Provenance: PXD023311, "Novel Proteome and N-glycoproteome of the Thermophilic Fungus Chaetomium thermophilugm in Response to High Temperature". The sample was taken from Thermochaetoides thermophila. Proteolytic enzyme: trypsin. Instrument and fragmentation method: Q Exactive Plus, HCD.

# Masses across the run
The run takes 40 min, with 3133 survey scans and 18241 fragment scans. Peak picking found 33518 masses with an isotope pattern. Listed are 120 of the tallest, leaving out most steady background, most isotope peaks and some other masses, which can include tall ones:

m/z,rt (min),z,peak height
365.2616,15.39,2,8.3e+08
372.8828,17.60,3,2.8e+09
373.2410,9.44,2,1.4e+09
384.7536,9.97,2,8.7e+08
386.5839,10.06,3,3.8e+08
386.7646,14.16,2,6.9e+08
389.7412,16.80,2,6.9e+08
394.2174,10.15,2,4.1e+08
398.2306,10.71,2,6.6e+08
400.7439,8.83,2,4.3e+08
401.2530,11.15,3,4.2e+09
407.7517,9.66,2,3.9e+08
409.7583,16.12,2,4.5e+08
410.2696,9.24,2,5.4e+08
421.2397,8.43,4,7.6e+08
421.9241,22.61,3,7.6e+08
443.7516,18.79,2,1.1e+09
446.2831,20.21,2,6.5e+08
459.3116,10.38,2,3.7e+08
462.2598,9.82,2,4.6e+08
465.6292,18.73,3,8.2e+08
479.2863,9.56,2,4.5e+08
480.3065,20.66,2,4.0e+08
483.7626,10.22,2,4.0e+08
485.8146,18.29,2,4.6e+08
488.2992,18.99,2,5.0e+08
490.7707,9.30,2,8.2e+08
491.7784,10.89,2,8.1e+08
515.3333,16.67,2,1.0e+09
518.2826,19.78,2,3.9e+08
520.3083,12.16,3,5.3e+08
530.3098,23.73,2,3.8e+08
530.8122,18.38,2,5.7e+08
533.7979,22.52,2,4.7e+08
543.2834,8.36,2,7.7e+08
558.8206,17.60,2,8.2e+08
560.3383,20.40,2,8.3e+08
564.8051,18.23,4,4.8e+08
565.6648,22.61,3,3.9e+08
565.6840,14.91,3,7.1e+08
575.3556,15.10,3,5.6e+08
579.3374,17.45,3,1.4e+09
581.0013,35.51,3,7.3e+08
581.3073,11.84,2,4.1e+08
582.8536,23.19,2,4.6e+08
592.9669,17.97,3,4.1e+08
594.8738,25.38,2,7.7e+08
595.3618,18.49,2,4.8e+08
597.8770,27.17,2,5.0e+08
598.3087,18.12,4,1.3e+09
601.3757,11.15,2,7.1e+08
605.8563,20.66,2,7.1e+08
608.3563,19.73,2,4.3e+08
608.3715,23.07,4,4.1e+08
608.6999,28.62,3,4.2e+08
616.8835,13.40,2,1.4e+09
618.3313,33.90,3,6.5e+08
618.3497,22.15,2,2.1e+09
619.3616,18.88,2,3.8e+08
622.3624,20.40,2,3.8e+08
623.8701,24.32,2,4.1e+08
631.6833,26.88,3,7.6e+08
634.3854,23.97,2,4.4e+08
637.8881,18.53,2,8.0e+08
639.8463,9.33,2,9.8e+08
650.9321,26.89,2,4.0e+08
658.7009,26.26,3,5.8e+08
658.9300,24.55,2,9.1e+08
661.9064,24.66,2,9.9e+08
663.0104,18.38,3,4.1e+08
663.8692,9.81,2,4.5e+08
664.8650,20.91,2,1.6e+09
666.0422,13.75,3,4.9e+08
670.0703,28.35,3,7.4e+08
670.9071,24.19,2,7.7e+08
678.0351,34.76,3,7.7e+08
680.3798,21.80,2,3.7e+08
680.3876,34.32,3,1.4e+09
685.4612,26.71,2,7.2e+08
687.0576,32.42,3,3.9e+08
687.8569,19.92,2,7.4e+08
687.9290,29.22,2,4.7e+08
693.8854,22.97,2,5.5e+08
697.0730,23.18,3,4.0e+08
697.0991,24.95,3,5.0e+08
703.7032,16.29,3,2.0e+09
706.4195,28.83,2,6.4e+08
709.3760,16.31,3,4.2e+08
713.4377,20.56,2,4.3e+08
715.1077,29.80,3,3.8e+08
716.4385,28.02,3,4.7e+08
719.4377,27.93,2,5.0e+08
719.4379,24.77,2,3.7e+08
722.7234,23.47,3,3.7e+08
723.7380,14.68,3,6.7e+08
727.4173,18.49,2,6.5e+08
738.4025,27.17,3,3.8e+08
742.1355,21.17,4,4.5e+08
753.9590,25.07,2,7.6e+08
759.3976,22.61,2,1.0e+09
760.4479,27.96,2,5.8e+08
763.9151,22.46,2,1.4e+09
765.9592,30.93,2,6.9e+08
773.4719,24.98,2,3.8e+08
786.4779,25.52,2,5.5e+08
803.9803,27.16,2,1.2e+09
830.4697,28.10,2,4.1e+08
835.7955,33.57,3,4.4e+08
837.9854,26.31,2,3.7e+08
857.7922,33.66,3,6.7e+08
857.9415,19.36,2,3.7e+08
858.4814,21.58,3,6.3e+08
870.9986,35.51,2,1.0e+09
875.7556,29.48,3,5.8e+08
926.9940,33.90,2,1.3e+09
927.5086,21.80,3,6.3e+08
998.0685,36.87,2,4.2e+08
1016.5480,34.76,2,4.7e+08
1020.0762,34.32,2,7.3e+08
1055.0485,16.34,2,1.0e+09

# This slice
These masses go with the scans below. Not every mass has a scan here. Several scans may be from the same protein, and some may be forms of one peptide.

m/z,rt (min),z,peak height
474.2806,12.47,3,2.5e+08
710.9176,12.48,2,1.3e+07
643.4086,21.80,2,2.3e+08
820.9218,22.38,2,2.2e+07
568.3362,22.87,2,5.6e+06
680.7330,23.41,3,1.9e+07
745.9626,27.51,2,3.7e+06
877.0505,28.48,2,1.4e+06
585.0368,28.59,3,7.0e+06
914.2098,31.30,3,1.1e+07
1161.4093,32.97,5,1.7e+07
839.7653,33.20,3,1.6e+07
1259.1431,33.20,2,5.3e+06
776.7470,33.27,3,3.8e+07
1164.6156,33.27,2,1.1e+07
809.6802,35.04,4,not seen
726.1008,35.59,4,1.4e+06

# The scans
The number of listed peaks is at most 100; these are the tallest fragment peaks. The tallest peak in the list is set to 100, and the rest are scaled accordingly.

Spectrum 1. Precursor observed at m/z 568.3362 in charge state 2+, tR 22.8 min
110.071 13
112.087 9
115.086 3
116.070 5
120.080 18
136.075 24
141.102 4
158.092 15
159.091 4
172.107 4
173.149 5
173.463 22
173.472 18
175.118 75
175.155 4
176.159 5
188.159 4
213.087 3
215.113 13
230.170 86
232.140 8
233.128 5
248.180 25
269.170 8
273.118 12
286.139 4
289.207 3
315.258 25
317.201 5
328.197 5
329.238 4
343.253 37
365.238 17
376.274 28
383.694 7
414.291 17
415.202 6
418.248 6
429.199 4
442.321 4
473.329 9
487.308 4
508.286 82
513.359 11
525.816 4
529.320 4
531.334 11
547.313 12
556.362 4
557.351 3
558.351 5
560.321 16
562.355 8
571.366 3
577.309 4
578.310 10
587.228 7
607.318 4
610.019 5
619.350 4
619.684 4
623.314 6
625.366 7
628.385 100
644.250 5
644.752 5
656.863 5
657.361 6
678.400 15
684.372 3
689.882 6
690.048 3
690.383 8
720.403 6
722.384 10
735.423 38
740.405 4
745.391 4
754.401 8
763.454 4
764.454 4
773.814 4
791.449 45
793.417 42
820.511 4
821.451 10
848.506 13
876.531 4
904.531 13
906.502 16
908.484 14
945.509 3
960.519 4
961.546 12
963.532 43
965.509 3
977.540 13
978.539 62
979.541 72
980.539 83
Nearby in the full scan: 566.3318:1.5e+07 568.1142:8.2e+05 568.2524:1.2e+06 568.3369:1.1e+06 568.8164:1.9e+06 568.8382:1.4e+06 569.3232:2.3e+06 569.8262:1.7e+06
Call: [TMT6plex]-IAVDYLGR [almost certain]
From: Putative mRNA transport regulator (Mtr10) protein (CTHT_0038270, G0S8J1, Chaetomium thermophilum)
Peak assignments: 175.118 (y1+) | 232.140 (y2+) | 508.286 (y4+) | 623.314 (y5+) | 722.384 (y6+) | 793.417 (y7+) | 343.253 (b1+) | 414.291 (b2+) | 513.359 (b3+) | 628.385 (b4+) | 791.449 (b5+) | 904.531 (b6+) | 961.546 (b7+) | 158.092 (y1-NH3+) | 215.113 (y2-NH3+) | 328.197 (y3-NH3+) | 315.258 (a1+) | 763.454 (a5+) | 876.531 (a6+) | 286.139 (AVD internal) | 112.087 (immonium R-NH3) | 136.075 (immonium Y) | 230.170 (whole tag)

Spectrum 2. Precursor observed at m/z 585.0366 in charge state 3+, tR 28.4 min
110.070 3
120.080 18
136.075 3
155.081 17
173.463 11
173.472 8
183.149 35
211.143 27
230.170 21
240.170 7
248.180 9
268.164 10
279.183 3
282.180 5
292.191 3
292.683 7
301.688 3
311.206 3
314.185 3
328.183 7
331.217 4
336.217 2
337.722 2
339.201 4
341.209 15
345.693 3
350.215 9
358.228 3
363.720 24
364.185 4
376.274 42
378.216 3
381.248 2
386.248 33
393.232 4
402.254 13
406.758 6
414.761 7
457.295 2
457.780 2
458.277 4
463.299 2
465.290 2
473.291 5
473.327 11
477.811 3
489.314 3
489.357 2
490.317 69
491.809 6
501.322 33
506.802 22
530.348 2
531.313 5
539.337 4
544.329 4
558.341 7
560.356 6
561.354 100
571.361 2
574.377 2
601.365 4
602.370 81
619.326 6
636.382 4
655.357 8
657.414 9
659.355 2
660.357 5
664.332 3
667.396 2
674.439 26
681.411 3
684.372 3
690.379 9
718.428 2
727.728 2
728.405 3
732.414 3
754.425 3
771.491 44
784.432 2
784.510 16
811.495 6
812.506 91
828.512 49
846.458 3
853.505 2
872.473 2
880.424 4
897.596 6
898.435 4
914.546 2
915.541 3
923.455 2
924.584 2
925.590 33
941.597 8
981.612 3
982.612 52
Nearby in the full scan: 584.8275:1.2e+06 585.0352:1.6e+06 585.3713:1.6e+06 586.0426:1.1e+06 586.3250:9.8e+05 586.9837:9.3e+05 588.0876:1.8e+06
Call: [TMT6plex]-TAVTPLLGPLANK[TMT6plex] [almost certain]
From: Putative mRNA transport regulator (Mtr10) protein (CTHT_0038270, G0S8J1, Chaetomium thermophilum)
Peak assignments: 376.274 (y1+) | 490.317 (y2+) | 561.354 (y3+) | 674.439 (y4+) | 337.722 (y4++) | 771.491 (y5+) | 386.248 (y5++) | 828.512 (y6+) | 414.761 (y6++) | 941.597 (y7+) | 331.217 (b1+) | 402.254 (b2+) | 501.322 (b3+) | 602.370 (b4+) | 812.506 (b6+) | 925.590 (b7+) | 982.612 (b8+) | 473.291 (y2-NH3+) | 544.329 (y3-NH3+) | 657.414 (y4-NH3+) | 681.411 (b5-H2O+) | 473.327 (a3+) | 574.377 (a4+) | 784.510 (a6+) | 897.596 (a7+) | 155.081 (GP internal) | 183.149 (PL-CO internal) | 211.143 (PL internal) | 268.164 (LGP internal) | 282.180 (PLA internal) | 339.201 (GPLA internal) | 381.248 (PLLG internal) | 230.170 (whole tag)

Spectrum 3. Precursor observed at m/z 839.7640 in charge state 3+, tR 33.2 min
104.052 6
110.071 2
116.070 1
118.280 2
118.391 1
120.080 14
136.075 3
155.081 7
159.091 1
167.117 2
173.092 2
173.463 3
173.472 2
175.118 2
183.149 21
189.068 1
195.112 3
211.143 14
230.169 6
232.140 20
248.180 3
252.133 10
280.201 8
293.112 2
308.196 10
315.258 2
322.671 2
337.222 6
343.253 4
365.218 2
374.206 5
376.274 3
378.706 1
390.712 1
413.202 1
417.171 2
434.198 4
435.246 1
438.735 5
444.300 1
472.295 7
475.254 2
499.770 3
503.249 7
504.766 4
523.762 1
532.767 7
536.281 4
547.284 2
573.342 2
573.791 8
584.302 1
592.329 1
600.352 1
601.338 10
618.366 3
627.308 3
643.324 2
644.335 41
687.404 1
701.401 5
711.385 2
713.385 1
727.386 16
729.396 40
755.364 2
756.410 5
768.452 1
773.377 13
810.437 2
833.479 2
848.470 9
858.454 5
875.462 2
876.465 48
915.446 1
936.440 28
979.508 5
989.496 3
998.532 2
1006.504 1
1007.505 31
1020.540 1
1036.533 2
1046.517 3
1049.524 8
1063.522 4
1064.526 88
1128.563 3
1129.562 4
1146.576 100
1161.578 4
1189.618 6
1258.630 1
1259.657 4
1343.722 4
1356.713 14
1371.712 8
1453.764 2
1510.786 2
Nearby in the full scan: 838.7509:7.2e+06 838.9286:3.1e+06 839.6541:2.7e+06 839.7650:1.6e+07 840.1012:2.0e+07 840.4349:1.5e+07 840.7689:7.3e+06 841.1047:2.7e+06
Call: [TMT6plex]-IEEQFMGPPIPLYEPISDGR [almost certain]
From: Rab GDP dissociation inhibitor (CTHT_0029670, G0S8F2, Chaetomium thermophilum)
Peak assignments: 175.118 (y1+) | 232.140 (y2+) | 434.198 (y4+) | 547.284 (y5+) | 644.335 (y6+) | 322.671 (y6++) | 773.377 (y7+) | 936.440 (y8+) | 1049.524 (y9+) | 1146.576 (y10+) | 573.791 (y10++) | 1259.657 (y11+) | 1356.713 (y12+) | 1453.764 (y13+) | 727.386 (y13++) | 1510.786 (y14+) | 343.253 (b1+) | 472.295 (b2+) | 601.338 (b3+) | 729.396 (b4+) | 876.465 (b5+) | 1007.505 (b6+) | 1064.526 (b7+) | 1161.578 (b8+) | 1258.630 (b9+) | 1371.712 (b10+) | 417.171 (y4-NH3+) | 627.308 (y6-NH3+) | 755.364 (y7-H2O+) | 1128.563 (y10-H2O+) | 711.385 (b4-H2O+) | 858.454 (b5-H2O+) | 989.496 (b6-H2O+) | 1046.517 (b7-H2O+) | 315.258 (a1+) | 444.300 (a2+) | 573.342 (a3+) | 701.401 (a4+) | 848.470 (a5+) | 979.508 (a6+) | 1036.533 (a7+) | 1343.722 (a10+) | 155.081 (GP internal) | 167.117 (PP-CO internal) | 183.149 (PI-CO internal) | 189.068 (MG internal) | 195.112 (PP internal) | 211.143 (PI internal) | 252.133 (GPP internal) | 293.112 (YE internal) | 308.196 (PPI internal) | 365.218 (GPPI internal) | 374.206 (PLY internal) | 413.202 (PISD internal) | 503.249 (PLYE internal) | 713.385 (PIPLYE internal) | 104.052 (immonium M) | 120.080 (immonium F) | 136.075 (immonium Y) | 230.169 (whole tag) | 1129.562 (y10-H2O+ isotope)

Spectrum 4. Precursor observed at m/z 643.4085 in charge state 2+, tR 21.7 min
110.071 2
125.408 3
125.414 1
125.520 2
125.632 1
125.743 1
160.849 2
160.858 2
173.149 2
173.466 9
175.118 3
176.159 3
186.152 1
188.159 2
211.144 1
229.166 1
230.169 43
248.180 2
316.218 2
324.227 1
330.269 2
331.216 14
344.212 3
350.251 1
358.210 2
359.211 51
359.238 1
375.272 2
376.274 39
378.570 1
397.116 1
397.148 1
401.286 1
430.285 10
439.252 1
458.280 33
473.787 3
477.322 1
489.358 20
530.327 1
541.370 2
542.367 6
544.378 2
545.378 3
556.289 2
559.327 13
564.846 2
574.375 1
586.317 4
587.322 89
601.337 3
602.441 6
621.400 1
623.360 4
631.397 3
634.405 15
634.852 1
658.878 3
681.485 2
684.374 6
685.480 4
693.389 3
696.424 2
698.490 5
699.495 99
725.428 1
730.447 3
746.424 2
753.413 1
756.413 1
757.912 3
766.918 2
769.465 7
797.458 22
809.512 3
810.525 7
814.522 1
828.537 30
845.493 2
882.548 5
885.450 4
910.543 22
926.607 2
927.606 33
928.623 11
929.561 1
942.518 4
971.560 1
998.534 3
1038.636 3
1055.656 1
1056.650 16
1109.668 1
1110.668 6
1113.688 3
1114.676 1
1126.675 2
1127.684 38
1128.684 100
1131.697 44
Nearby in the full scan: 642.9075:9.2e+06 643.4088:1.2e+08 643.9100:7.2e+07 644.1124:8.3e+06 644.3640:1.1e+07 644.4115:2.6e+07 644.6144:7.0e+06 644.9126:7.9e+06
Call: [TMT6plex]-EVEPLLK[TMT6plex] [almost certain]
From: Glutathione S-transferase-like protein (CTHT_0011210, G0S0T9, Chaetomium thermophilum)
Peak assignments: 376.274 (y1+) | 489.358 (y2+) | 602.441 (y3+) | 699.495 (y4+) | 350.251 (y4++) | 828.537 (y5+) | 927.606 (y6+) | 359.211 (b1+) | 458.280 (b2+) | 587.322 (b3+) | 684.374 (b4+) | 797.458 (b5+) | 910.543 (b6+) | 681.485 (y4-H2O+) | 810.525 (y5-H2O+) | 331.216 (a1+) | 430.285 (a2+) | 559.327 (a3+) | 769.465 (a5+) | 882.548 (a6+) | 634.405 (prec-H2O++) | 211.144 (PL internal) | 324.227 (PLL internal) | 439.252 (VEPL internal) | 230.169 (whole tag)
Probably co-isolated: [TMT6plex]-AAPVGAIHLADASEPVVDGPTK[TMT6plex]/4 at m/z 644.11, with 477.322 (y2+) | 574.375 (y3+) | 631.397 (y4+) | 696.424 (b6+) | 746.424 (y5+) | 845.493 (y6+)

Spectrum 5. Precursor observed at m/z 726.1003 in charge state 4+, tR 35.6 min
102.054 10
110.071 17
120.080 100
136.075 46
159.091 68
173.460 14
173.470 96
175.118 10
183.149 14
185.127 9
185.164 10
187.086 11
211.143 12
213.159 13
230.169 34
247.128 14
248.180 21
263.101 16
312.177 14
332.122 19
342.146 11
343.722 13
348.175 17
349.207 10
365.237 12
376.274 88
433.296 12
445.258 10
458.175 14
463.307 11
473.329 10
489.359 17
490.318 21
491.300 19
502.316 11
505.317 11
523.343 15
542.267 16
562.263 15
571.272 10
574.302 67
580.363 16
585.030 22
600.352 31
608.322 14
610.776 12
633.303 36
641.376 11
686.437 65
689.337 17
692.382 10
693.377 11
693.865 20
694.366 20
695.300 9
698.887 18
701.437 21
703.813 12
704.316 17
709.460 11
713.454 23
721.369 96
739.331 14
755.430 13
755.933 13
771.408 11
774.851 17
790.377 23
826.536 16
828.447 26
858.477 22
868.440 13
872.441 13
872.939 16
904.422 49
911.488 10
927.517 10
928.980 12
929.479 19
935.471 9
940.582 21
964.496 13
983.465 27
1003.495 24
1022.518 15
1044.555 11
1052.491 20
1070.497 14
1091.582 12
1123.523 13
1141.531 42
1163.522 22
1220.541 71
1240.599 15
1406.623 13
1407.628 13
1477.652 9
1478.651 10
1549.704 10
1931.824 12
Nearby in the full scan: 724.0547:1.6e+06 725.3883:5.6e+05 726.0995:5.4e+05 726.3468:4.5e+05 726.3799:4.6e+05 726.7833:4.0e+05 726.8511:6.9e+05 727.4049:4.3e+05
Call: [TMT6plex]-SQEFFDSAVIAAWGC[Carbamidomethyl]VNTFTEHR [almost certain]
From: Integral membrane protein (CTHT_0068630, G0SH43, Chaetomium thermophilum)
Peak assignments: 175.118 (y1+) | 312.177 (y2+) | 542.267 (y4+) | 689.337 (y5+) | 790.377 (y6+) | 904.422 (y7+) | 1003.495 (y8+) | 1163.522 (y9+) | 1220.541 (y10+) | 610.776 (y10++) | 1406.623 (y11+) | 703.813 (y11++) | 1477.652 (y12+) | 739.331 (y12++) | 774.851 (y13++) | 445.258 (b2+) | 574.302 (b3+) | 721.369 (b4+) | 868.440 (b5+) | 983.465 (b6+) | 1070.497 (b7+) | 1141.531 (b8+) | 1240.599 (b9+) | 695.300 (y11-NH3++) | 1052.491 (b7-H2O+) | 1123.523 (b8-H2O+) | 693.377 (a4+) | 102.054 (immonium E) | 110.071 (immonium H) | 120.080 (immonium F) | 159.091 (immonium W) | 230.169 (whole tag) | 704.316 (y11++ isotope) | 1407.628 (y11+ isotope) | 1478.651 (y12+ isotope)

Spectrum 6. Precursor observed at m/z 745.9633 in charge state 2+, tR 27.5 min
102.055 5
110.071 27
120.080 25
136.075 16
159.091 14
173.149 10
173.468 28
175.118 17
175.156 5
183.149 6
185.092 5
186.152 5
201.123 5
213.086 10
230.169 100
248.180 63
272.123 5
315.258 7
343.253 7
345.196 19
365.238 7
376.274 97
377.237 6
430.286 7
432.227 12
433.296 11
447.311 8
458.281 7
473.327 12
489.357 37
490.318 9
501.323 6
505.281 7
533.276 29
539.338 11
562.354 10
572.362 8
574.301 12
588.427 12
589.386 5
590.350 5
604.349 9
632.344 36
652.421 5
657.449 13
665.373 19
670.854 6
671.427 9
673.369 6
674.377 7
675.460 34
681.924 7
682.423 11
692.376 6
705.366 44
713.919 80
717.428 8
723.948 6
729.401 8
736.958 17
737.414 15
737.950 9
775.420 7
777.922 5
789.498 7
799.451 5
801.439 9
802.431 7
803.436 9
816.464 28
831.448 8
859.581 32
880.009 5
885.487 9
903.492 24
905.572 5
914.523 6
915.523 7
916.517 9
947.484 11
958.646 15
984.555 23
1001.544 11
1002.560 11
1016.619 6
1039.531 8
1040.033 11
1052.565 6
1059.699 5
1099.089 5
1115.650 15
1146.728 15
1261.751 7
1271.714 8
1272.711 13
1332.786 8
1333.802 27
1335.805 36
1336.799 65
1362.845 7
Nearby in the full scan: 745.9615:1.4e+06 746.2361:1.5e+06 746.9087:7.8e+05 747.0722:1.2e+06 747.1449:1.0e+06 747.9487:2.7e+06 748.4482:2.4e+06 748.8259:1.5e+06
Call: [TMT6plex]-DSTVLASVLK[TMT6plex] [almost certain]
From: Cytoplasmic tRNA 2-thiolation protein 1 (NCS6, G0SAK0, Chaetomium thermophilum)
Peak assignments: 376.274 (y1+) | 489.357 (y2+) | 588.427 (y3+) | 675.460 (y4+) | 859.581 (y6+) | 958.646 (y7+) | 1059.699 (y8+) | 1146.728 (y9+) | 345.196 (b1+) | 432.227 (b2+) | 533.276 (b3+) | 632.344 (b4+) | 816.464 (b6+) | 903.492 (b7+) | 1002.560 (b8+) | 1115.650 (b9+) | 657.449 (y4-H2O+) | 365.238 (y5-NH3++) | 885.487 (b7-H2O+) | 984.555 (b8-H2O+) | 505.281 (a3+) | 604.349 (a4+) | 736.958 (prec-H2O++) | 230.169 (whole tag)

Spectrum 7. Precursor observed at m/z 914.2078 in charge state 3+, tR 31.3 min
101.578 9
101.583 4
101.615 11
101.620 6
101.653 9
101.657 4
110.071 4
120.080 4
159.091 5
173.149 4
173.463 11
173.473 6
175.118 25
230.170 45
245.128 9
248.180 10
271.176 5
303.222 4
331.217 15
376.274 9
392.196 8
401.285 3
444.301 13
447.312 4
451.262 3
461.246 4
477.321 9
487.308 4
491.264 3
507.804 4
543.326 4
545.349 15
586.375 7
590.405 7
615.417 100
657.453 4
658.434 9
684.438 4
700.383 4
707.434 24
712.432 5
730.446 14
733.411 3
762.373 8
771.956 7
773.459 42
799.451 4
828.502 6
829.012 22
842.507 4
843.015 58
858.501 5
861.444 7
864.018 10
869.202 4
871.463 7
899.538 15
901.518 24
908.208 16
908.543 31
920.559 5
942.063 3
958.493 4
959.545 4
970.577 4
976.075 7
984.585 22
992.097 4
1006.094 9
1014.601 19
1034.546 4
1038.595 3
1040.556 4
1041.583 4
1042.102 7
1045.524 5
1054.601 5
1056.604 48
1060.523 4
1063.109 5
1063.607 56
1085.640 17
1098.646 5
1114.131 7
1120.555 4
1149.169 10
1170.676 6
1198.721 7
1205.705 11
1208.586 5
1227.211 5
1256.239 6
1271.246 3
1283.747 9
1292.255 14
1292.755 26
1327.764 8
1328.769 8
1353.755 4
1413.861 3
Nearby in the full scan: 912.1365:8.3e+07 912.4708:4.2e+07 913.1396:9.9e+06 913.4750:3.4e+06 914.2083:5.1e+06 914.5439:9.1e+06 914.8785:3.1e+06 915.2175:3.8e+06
Call: [TMT6plex]-TLTLDQLALEK[TMT6plex]PTGAN[Deamidated]TLLLR [almost certain]
From: Ribosomal protein L18-like protein (CTHT_0045230, G0S9B5, Chaetomium thermophilum)
Peak assignments: 175.118 (y1+) | 401.285 (y3+) | 615.417 (y5+) | 730.446 (y6+) | 858.501 (y8+) | 959.545 (y9+) | 1056.604 (y10+) | 1413.861 (y11+) | 707.434 (y11++) | 771.956 (y12++) | 828.502 (y13++) | 864.018 (y14++) | 920.559 (y15++) | 984.585 (y16++) | 1042.102 (y17++) | 1098.646 (y18++) | 1149.169 (y19++) | 1205.705 (y20++) | 331.217 (b1+) | 444.301 (b2+) | 545.349 (b3+) | 658.434 (b4+) | 773.459 (b5+) | 901.518 (b6+) | 1014.601 (b7+) | 1085.640 (b8+) | 1198.721 (b9+) | 1327.764 (b10+) | 843.015 (b11++) | 942.063 (b13++) | 970.577 (b14++) | 1006.094 (b15++) | 1063.607 (b16++) | 1114.131 (b17++) | 1170.676 (b18++) | 1227.211 (b19++) | 1283.747 (b20++) | 271.176 (y2-NH3+) | 712.432 (y6-H2O+) | 1038.595 (y10-H2O+) | 976.075 (y16-NH3++) | 1054.601 (b16-H2O++) | 303.222 (a1+) | 908.208 (prec-H2O+++) | 908.543 (prec-NH3+++) | 487.308 (EK[TMT6plex] internal) | 230.170 (whole tag) | 1328.769 (b10+ isotope)

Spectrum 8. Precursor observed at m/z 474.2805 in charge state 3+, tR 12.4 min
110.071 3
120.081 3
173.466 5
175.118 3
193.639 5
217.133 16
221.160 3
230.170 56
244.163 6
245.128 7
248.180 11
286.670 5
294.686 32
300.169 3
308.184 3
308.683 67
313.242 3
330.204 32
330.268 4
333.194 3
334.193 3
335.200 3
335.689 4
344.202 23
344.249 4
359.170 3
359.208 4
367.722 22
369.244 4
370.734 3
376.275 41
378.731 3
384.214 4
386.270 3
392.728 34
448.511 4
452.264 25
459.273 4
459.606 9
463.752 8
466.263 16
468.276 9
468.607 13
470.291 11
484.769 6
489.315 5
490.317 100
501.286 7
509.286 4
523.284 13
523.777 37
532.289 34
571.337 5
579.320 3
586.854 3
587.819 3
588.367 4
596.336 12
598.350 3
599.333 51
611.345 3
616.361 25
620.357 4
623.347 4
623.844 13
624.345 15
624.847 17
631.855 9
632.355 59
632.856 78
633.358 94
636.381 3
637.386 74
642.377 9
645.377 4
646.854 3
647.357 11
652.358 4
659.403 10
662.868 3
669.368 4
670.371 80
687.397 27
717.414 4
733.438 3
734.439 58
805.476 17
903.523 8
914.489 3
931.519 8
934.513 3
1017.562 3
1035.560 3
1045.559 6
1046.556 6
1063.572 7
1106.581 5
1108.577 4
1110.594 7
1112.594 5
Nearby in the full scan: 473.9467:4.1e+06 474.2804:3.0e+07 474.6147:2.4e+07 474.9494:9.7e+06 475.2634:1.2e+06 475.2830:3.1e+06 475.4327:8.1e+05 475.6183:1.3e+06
Call: [TMT6plex]-RTEAPFNK[TMT6plex] [almost certain]
From: Ribosomal protein L18-like protein (CTHT_0045230, G0S9B5, Chaetomium thermophilum)
Peak assignments: 376.275 (y1+) | 490.317 (y2+) | 637.386 (y3+) | 734.439 (y4+) | 367.722 (y4++) | 805.476 (y5+) | 934.513 (y6+) | 1035.560 (y7+) | 386.270 (b1+) | 193.639 (b1++) | 244.163 (b2++) | 616.361 (b3+) | 308.683 (b3++) | 687.397 (b4+) | 344.202 (b4++) | 392.728 (b5++) | 931.519 (b6+) | 466.263 (b6++) | 1045.559 (b7+) | 523.284 (b7++) | 620.357 (y3-NH3+) | 717.414 (y4-NH3+) | 359.208 (y4-NH3++) | 1017.562 (y7-H2O+) | 509.286 (y7-H2O++) | 470.291 (b2-NH3+) | 598.350 (b3-H2O+) | 599.333 (b3-NH3+) | 300.169 (b3-NH3++) | 670.371 (b4-NH3+) | 335.200 (b4-H2O++) | 335.689 (b4-NH3++) | 384.214 (b5-NH3++) | 914.489 (b6-NH3+) | 588.367 (a3+) | 659.403 (a4+) | 903.523 (a6+) | 468.276 (prec-H2O+++) | 468.607 (prec-NH3+++) | 217.133 (PF-CO internal) | 245.128 (PF internal) | 359.170 (PFN internal) | 120.081 (immonium F) | 230.170 (whole tag) | 1046.556 (b7+ isotope)

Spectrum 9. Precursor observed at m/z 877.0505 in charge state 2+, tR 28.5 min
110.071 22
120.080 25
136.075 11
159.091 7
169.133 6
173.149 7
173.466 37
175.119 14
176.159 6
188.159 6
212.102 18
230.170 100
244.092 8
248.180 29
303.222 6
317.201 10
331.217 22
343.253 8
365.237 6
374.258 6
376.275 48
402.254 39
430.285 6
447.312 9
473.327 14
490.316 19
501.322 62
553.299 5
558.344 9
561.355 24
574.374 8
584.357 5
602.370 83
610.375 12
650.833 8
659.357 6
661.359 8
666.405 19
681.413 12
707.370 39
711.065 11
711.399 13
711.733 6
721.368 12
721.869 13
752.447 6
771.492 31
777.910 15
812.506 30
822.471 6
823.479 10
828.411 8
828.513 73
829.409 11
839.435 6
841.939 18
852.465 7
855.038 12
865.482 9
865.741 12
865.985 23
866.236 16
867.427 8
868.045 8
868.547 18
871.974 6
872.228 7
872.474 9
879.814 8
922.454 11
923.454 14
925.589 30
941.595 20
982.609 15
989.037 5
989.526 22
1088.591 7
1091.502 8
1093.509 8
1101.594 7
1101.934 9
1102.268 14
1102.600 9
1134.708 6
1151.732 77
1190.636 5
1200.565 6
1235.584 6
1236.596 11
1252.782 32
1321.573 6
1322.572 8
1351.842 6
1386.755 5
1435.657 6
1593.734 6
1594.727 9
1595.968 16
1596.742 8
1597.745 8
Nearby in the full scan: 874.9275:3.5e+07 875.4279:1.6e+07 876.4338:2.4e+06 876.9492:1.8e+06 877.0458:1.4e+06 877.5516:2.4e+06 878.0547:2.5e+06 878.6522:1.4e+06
Same neutral mass as scan 2, in a different charge state and at about the same time. Recurring here: scan 2's b7+, b8+, y1+, y2+, y3+, y5+, y6+ and y7+.
Call: [TMT6plex]-TAVTPLLGPLANK[TMT6plex] [almost certain]
From: Putative mRNA transport regulator (Mtr10) protein (CTHT_0038270, G0S8J1, Chaetomium thermophilum)
Peak assignments: 376.275 (y1+) | 490.316 (y2+) | 561.355 (y3+) | 771.492 (y5+) | 828.513 (y6+) | 941.595 (y7+) | 1151.732 (y9+) | 1252.782 (y10+) | 1351.842 (y11+) | 331.217 (b1+) | 402.254 (b2+) | 501.322 (b3+) | 602.370 (b4+) | 812.506 (b6+) | 925.589 (b7+) | 982.609 (b8+) | 1134.708 (y9-NH3+) | 584.357 (b4-H2O+) | 681.413 (b5-H2O+) | 303.222 (a1+) | 374.258 (a2+) | 473.327 (a3+) | 574.374 (a4+) | 868.045 (prec-H2O++) | 230.170 (whole tag)

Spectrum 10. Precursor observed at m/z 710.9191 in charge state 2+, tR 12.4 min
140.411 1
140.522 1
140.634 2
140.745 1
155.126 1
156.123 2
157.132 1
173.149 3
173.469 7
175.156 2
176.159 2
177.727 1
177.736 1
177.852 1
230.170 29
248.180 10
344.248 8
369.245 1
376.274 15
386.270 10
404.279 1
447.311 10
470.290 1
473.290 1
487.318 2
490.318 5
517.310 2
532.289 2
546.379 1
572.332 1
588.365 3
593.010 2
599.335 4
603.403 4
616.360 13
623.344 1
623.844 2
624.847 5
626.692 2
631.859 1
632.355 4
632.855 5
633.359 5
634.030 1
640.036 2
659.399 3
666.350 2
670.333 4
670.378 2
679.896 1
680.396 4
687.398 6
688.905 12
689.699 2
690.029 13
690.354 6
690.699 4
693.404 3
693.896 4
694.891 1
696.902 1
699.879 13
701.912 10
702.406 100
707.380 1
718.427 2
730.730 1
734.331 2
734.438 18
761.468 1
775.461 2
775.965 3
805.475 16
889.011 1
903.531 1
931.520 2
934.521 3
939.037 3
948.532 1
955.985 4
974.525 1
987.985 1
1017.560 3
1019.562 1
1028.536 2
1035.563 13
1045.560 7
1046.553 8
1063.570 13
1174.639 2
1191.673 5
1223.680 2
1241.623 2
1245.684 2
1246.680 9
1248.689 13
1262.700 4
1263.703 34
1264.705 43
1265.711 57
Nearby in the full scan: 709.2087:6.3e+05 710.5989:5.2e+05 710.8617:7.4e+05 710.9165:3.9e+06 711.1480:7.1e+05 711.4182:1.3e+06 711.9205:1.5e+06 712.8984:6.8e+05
The same neutral mass as scan 8, at another charge and at about the same time. Recurring here: scan 8's b6+, b7+, y1+, y2+, y4+, y5+, y6+ and y7+.
Call: [TMT6plex]-RTEAPFNK[TMT6plex] [almost certain]
From: Ribosomal protein L18-like protein (CTHT_0045230, G0S9B5, Chaetomium thermophilum)
Peak assignments: 376.274 (y1+) | 490.318 (y2+) | 734.438 (y4+) | 805.475 (y5+) | 934.521 (y6+) | 1035.563 (y7+) | 386.270 (b1+) | 487.318 (b2+) | 616.360 (b3+) | 687.398 (b4+) | 931.520 (b6+) | 1045.560 (b7+) | 473.290 (y2-NH3+) | 1017.560 (y7-H2O+) | 470.290 (b2-NH3+) | 599.335 (b3-NH3+) | 1028.536 (b7-NH3+) | 588.365 (a3+) | 659.399 (a4+) | 701.912 (prec-H2O++) | 702.406 (prec-NH3++) | 230.170 (whole tag)

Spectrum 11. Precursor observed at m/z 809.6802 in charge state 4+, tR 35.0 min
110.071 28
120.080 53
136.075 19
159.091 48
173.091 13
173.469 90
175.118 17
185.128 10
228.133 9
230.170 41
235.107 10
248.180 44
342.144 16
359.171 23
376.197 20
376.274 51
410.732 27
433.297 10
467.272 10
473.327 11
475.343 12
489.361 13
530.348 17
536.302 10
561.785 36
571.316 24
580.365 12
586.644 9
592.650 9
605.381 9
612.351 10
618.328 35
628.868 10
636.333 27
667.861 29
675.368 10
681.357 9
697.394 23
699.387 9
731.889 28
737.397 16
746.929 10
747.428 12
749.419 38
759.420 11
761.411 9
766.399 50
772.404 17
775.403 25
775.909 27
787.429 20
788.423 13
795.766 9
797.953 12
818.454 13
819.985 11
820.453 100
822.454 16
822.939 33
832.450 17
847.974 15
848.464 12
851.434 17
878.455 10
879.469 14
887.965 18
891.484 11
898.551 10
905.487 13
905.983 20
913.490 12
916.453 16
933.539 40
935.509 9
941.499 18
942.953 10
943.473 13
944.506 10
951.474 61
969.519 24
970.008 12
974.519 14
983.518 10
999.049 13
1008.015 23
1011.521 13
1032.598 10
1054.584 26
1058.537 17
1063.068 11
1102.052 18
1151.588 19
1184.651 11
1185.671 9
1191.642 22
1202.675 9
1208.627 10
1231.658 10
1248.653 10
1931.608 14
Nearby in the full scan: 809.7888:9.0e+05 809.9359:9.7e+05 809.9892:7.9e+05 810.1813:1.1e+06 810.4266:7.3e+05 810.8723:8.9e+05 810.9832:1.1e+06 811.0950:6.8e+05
Call: [TMT6plex]-GYWIAIVSTIAETSANHHLELQPGLER selected as M+1 [almost certain]
From: Rab GDP dissociation inhibitor (CTHT_0029670, G0S8F2, Chaetomium thermophilum)
Peak assignments: 175.118 (y1+) | 571.316 (y5+) | 941.499 (y8+) | 1054.584 (y9+) | 1191.642 (y10+) | 851.434 (y15++) | 951.474 (y17++) | 1008.015 (y18++) | 1058.537 (y19++) | 1102.052 (y20++) | 1151.588 (y21++) | 983.518 (y26+++) | 636.333 (b3+) | 749.419 (b4+) | 820.453 (b5+) | 933.539 (b6+) | 1032.598 (b7+) | 942.953 (y17-NH3++) | 618.328 (b3-H2O+) | 1202.675 (b9-H2O+) | 110.071 (immonium H) | 136.075 (immonium Y) | 159.091 (immonium W) | 230.170 (whole tag)

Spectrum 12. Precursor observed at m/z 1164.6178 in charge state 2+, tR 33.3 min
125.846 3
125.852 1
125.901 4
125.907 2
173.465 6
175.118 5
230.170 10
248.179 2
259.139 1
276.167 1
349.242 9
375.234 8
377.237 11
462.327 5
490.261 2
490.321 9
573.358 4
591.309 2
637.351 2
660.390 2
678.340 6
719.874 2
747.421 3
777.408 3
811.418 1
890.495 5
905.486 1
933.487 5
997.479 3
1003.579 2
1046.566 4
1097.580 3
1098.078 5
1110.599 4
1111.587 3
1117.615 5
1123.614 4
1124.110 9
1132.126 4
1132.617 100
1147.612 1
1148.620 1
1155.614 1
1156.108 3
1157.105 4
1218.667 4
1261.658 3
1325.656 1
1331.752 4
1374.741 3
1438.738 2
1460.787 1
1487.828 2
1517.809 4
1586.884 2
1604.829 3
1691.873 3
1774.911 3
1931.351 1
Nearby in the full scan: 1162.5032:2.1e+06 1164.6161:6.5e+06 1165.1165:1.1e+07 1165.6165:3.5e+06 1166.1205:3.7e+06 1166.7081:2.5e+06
Call: [TMT6plex]-FLM[Oxidation]SSGELTNILVSTDVTR [almost certain]
From: Rab GDP dissociation inhibitor (CTHT_0029670, G0S8F2, Chaetomium thermophilum)
Peak assignments: 175.118 (y1+) | 276.167 (y2+) | 375.234 (y3+) | 490.261 (y4+) | 591.309 (y5+) | 678.340 (y6+) | 777.408 (y7+) | 890.495 (y8+) | 1003.579 (y9+) | 1117.615 (y10+) | 1218.667 (y11+) | 1331.752 (y12+) | 1460.787 (y13+) | 1517.809 (y14+) | 1604.829 (y15+) | 1691.873 (y16+) | 377.237 (b1+) | 490.321 (b2+) | 637.351 (b3+) | 811.418 (b5+) | 997.479 (b7+) | 1325.656 (b10+) | 1438.738 (b11+) | 259.139 (y2-NH3+) | 1774.911 (y17-CH4SO+) | 573.358 (b3-CH4SO+) | 660.390 (b4-CH4SO+) | 747.421 (b5-CH4SO+) | 933.487 (b7-CH4SO+) | 1046.566 (b8-CH4SO+) | 1147.612 (b9-CH4SO+) | 1261.658 (b10-CH4SO+) | 1374.741 (b11-CH4SO+) | 1487.828 (b12-CH4SO+) | 1586.884 (b13-CH4SO+) | 349.242 (a1+) | 462.327 (a2+) | 1132.617 (prec-CH4SO++) | 1155.614 (prec-H2O++) | 1156.108 (prec-NH3++) | 230.170 (whole tag) | 1148.620 (b9-CH4SO+ isotope)

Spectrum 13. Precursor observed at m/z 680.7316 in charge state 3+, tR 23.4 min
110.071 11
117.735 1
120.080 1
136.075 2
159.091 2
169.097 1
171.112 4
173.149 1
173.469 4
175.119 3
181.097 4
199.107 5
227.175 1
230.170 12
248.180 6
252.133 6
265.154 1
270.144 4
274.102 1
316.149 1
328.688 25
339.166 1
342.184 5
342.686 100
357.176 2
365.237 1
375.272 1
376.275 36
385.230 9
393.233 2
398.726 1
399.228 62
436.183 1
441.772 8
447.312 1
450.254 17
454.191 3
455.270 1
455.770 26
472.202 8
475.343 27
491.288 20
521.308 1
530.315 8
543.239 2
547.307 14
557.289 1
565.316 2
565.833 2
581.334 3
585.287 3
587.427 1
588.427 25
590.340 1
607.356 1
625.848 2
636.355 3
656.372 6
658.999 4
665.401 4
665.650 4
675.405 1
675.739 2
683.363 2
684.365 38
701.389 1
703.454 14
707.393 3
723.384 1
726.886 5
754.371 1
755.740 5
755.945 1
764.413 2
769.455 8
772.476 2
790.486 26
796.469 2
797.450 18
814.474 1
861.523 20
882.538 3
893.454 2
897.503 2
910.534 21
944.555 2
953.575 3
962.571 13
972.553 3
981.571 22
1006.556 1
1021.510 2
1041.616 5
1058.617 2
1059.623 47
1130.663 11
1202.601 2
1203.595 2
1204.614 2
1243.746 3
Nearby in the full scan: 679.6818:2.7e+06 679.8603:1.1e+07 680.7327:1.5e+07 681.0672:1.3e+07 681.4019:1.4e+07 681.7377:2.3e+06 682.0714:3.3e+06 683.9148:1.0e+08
Call: [TMT6plex]-YGPHLLAPTASDLVK[TMT6plex] [almost certain]
From: Isopenicillin N synthase-like Fe(2+) 2OG dioxygenase domain-containing protein (CTHT_0021570, G0S3K4, Chaetomium thermophilum)
Peak assignments: 376.275 (y1+) | 475.343 (y2+) | 588.427 (y3+) | 703.454 (y4+) | 790.486 (y5+) | 861.523 (y6+) | 962.571 (y7+) | 1059.623 (y8+) | 530.315 (y8++) | 1130.663 (y9+) | 565.833 (y9++) | 1243.746 (y10+) | 393.233 (b1+) | 450.254 (b2+) | 547.307 (b3+) | 684.365 (b4+) | 342.686 (b4++) | 797.450 (b5+) | 399.228 (b5++) | 910.534 (b6+) | 455.770 (b6++) | 981.571 (b7+) | 491.288 (b7++) | 590.340 (b9++) | 726.886 (b12++) | 772.476 (y5-H2O+) | 944.555 (y7-H2O+) | 1041.616 (y8-H2O+) | 521.308 (y8-H2O++) | 581.334 (b9-H2O++) | 365.237 (a1+) | 656.372 (a4+) | 769.455 (a5+) | 882.538 (a6+) | 953.575 (a7+) | 169.097 (AP internal) | 171.112 (PT-CO internal) | 181.097 (PT-H2O internal) | 199.107 (PT internal) | 227.175 (LL internal) | 252.133 (APT-H2O internal) | 270.144 (APT internal) | 274.102 (ASD internal) | 316.149 (SDL internal) | 357.176 (PTAS internal) | 472.202 (PTASD internal) | 585.287 (PTASDL internal) | 110.071 (immonium H) | 136.075 (immonium Y) | 230.170 (whole tag)

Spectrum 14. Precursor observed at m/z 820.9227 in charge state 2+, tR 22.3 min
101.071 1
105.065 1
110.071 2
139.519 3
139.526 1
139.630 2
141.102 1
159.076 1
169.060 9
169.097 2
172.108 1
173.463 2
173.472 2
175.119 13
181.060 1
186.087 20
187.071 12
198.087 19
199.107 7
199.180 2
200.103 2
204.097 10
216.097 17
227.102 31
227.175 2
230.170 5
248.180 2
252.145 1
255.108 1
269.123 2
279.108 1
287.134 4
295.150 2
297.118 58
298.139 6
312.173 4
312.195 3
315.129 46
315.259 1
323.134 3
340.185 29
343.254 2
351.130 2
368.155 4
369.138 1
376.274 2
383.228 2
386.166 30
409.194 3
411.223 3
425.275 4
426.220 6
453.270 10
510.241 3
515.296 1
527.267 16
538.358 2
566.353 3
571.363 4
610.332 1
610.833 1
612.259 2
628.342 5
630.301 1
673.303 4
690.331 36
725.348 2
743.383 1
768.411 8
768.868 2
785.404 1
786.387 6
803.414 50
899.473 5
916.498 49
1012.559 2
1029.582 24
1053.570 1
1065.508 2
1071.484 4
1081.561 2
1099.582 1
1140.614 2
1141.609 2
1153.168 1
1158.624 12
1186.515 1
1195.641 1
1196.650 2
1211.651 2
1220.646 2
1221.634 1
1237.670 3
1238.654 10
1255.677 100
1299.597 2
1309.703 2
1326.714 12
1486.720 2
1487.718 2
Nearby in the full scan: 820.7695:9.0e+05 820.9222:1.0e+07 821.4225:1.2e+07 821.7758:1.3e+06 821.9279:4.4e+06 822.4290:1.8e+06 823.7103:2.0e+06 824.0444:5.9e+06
Call: [Acetyl]-GSQAPEIILYTNHR [almost certain]
From: Glutathione S-transferase-like protein (CTHT_0011210, G0S0T9, Chaetomium thermophilum)
Peak assignments: 175.119 (y1+) | 312.173 (y2+) | 426.220 (y3+) | 527.267 (y4+) | 690.331 (y5+) | 803.414 (y6+) | 916.498 (y7+) | 1029.582 (y8+) | 515.296 (y8++) | 1158.624 (y9+) | 1255.677 (y10+) | 628.342 (y10++) | 1326.714 (y11+) | 187.071 (b2+) | 315.129 (b3+) | 386.166 (b4+) | 612.259 (b6+) | 725.348 (b7+) | 295.150 (y2-NH3+) | 409.194 (y3-NH3+) | 510.241 (y4-NH3+) | 673.303 (y5-NH3+) | 785.404 (y6-H2O+) | 786.387 (y6-NH3+) | 899.473 (y7-NH3+) | 1012.559 (y8-NH3+) | 1140.614 (y9-H2O+) | 1237.670 (y10-H2O+) | 1238.654 (y10-NH3+) | 169.060 (b2-H2O+) | 297.118 (b3-H2O+) | 368.155 (b4-H2O+) | 369.138 (b4-NH3+) | 159.076 (a2+) | 287.134 (a3+) | 141.102 (AP-CO internal) | 169.097 (AP internal) | 172.108 (QA-CO internal) | 198.087 (SQ-H2O internal) | 199.107 (PE-CO internal) | 199.180 (II-CO internal) | 200.103 (QA internal) | 216.097 (SQ internal) | 227.102 (PE internal) | 227.175 (II internal) | 298.139 (APE internal) | 340.185 (PEI internal) | 411.223 (APEI internal) | 453.270 (PEII internal) | 566.353 (PEIIL internal) | 101.071 (immonium Q) | 110.071 (immonium H) | 1141.609 (y9-H2O+ isotope)

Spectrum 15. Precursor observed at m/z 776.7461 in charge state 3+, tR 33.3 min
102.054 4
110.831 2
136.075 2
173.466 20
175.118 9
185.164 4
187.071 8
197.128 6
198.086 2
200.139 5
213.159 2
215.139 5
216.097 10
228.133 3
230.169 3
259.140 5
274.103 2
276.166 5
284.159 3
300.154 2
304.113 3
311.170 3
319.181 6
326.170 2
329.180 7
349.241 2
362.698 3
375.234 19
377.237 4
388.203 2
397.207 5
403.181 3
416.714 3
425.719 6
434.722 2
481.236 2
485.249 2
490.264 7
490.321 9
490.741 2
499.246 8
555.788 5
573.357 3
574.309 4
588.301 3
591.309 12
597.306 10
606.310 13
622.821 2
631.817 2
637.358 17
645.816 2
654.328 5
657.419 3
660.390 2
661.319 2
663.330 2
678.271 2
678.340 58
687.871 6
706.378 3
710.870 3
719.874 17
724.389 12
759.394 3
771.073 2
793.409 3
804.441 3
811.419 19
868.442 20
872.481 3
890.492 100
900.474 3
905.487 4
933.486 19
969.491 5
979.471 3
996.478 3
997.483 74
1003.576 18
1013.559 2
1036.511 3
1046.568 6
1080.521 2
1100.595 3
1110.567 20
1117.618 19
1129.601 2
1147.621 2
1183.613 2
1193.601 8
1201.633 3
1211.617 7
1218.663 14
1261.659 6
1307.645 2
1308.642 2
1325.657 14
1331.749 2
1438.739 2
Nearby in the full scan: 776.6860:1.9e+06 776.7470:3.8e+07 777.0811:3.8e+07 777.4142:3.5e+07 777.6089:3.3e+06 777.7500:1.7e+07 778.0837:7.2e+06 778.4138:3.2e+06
The same neutral mass as scan 12, in a different charge state and at about the same time. The peaks in common include scan 12's y4+, y5+, y6+, y8+, y9+, y10+, y11+ and y12+.
Call: [TMT6plex]-FLM[Oxidation]SSGELTNILVSTDVTR [almost certain]
From: Rab GDP dissociation inhibitor (CTHT_0029670, G0S8F2, Chaetomium thermophilum)
Peak assignments: 175.118 (y1+) | 276.166 (y2+) | 375.234 (y3+) | 490.264 (y4+) | 591.309 (y5+) | 678.340 (y6+) | 890.492 (y8+) | 1003.576 (y9+) | 1117.618 (y10+) | 1218.663 (y11+) | 1331.749 (y12+) | 377.237 (b1+) | 490.321 (b2+) | 637.358 (b3+) | 724.389 (b4+) | 811.419 (b5+) | 868.442 (b6+) | 997.483 (b7+) | 1110.567 (b8+) | 1211.617 (b9+) | 1325.657 (b10+) | 1438.739 (b11+) | 259.140 (y2-NH3+) | 661.319 (y6-NH3+) | 759.394 (y7-H2O+) | 872.481 (y8-H2O+) | 1100.595 (y10-NH3+) | 1201.633 (y11-NH3+) | 573.357 (b3-CH4SO+) | 660.390 (b4-CH4SO+) | 706.378 (b4-H2O+) | 793.409 (b5-H2O+) | 804.441 (b6-CH4SO+) | 933.486 (b7-CH4SO+) | 979.471 (b7-H2O+) | 1046.568 (b8-CH4SO+) | 1147.621 (b9-CH4SO+) | 1193.601 (b9-H2O+) | 1261.659 (b10-CH4SO+) | 1307.645 (b10-H2O+) | 1308.642 (b10-NH3+) | 349.241 (a1+) | 969.491 (a7+) | 1183.613 (a9+) | 771.073 (prec-NH3+++) | 185.164 (LV-CO internal) | 187.071 (GE internal) | 197.128 (LT-H2O internal) | 198.086 (TN-H2O internal) | 200.139 (NI-CO internal) | 213.159 (LV internal) | 215.139 (LT internal) | 216.097 (TN internal) | 228.133 (NI internal) | 274.103 (SGE internal) | 300.154 (GEL internal) | 304.113 (STD internal) | 311.170 (LTN-H2O internal) | 329.180 (LTN internal) | 403.181 (VSTD internal) | 102.054 (immonium E) | 230.169 (whole tag)

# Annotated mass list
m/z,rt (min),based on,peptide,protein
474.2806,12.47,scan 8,[TMT6plex]-RTEAPFNK[TMT6plex],Ribosomal protein L18-like protein (G0S9B5)
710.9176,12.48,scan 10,[TMT6plex]-RTEAPFNK[TMT6plex],Ribosomal protein L18-like protein (G0S9B5)
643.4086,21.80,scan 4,[TMT6plex]-EVEPLLK[TMT6plex],Glutathione S-transferase-like protein (G0S0T9)
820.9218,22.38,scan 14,[Acetyl]-GSQAPEIILYTNHR,Glutathione S-transferase-like protein (G0S0T9)
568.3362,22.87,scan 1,[TMT6plex]-IAVDYLGR,Putative mRNA transport regulator (Mtr10) protein (G0S8J1)
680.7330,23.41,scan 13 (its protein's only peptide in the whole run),[TMT6plex]-YGPHLLAPTASDLVK[TMT6plex],Isopenicillin N synthase-like Fe(2+) 2OG dioxygenase domain-containing protein (G0S3K4) (rests on one peptide)
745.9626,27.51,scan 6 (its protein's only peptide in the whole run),[TMT6plex]-DSTVLASVLK[TMT6plex],NCS6 (rests on one peptide)
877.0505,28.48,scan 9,[TMT6plex]-TAVTPLLGPLANK[TMT6plex],Putative mRNA transport regulator (Mtr10) protein (G0S8J1)
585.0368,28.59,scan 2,[TMT6plex]-TAVTPLLGPLANK[TMT6plex],Putative mRNA transport regulator (Mtr10) protein (G0S8J1)
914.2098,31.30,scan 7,[TMT6plex]-TLTLDQLALEK[TMT6plex]PTGAN[Deamidated]TLLLR,Ribosomal protein L18-like protein (G0S9B5)
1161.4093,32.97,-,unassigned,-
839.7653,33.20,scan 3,[TMT6plex]-IEEQFMGPPIPLYEPISDGR,Rab GDP dissociation inhibitor (G0S8F2)
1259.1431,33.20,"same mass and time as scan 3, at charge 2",[TMT6plex]-IEEQFMGPPIPLYEPISDGR,Rab GDP dissociation inhibitor (G0S8F2)
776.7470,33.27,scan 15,[TMT6plex]-FLM[Oxidation]SSGELTNILVSTDVTR,Rab GDP dissociation inhibitor (G0S8F2)
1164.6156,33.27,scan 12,[TMT6plex]-FLM[Oxidation]SSGELTNILVSTDVTR,Rab GDP dissociation inhibitor (G0S8F2)
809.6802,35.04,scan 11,[TMT6plex]-GYWIAIVSTIAETSANHHLELQPGLER selected as M+1,Rab GDP dissociation inhibitor (G0S8F2)
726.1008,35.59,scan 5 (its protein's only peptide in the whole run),[TMT6plex]-SQEFFDSAVIAAWGC[Carbamidomethyl]VNTFTEHR,Integral membrane protein (G0SH43) (rests on one peptide)

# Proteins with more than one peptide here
- Scans 1, 2 and 9: 2 peptides of Putative mRNA transport regulator (Mtr10) protein (CTHT_0038270, G0S8J1, Chaetomium thermophilum). These scans cover residues 32-39 and 674-686 of its 954 residues.
- Scans 3, 11, 12 and 15: 3 peptides of Rab GDP dissociation inhibitor (CTHT_0029670, G0S8F2, Chaetomium thermophilum). These scans cover residues 86-104, 367-393 and 397-416 of its 465 residues.
- Scans 4 and 14: 2 peptides of Glutathione S-transferase-like protein (CTHT_0011210, G0S0T9, Chaetomium thermophilum). These scans cover residues 2-15 and 142-148 of its 234 residues.
- Scans 7, 8 and 10: 2 peptides of Ribosomal protein L18-like protein (CTHT_0045230, G0S9B5, Chaetomium thermophilum). These scans cover residues 67-74 and 148-168 of its 213 residues.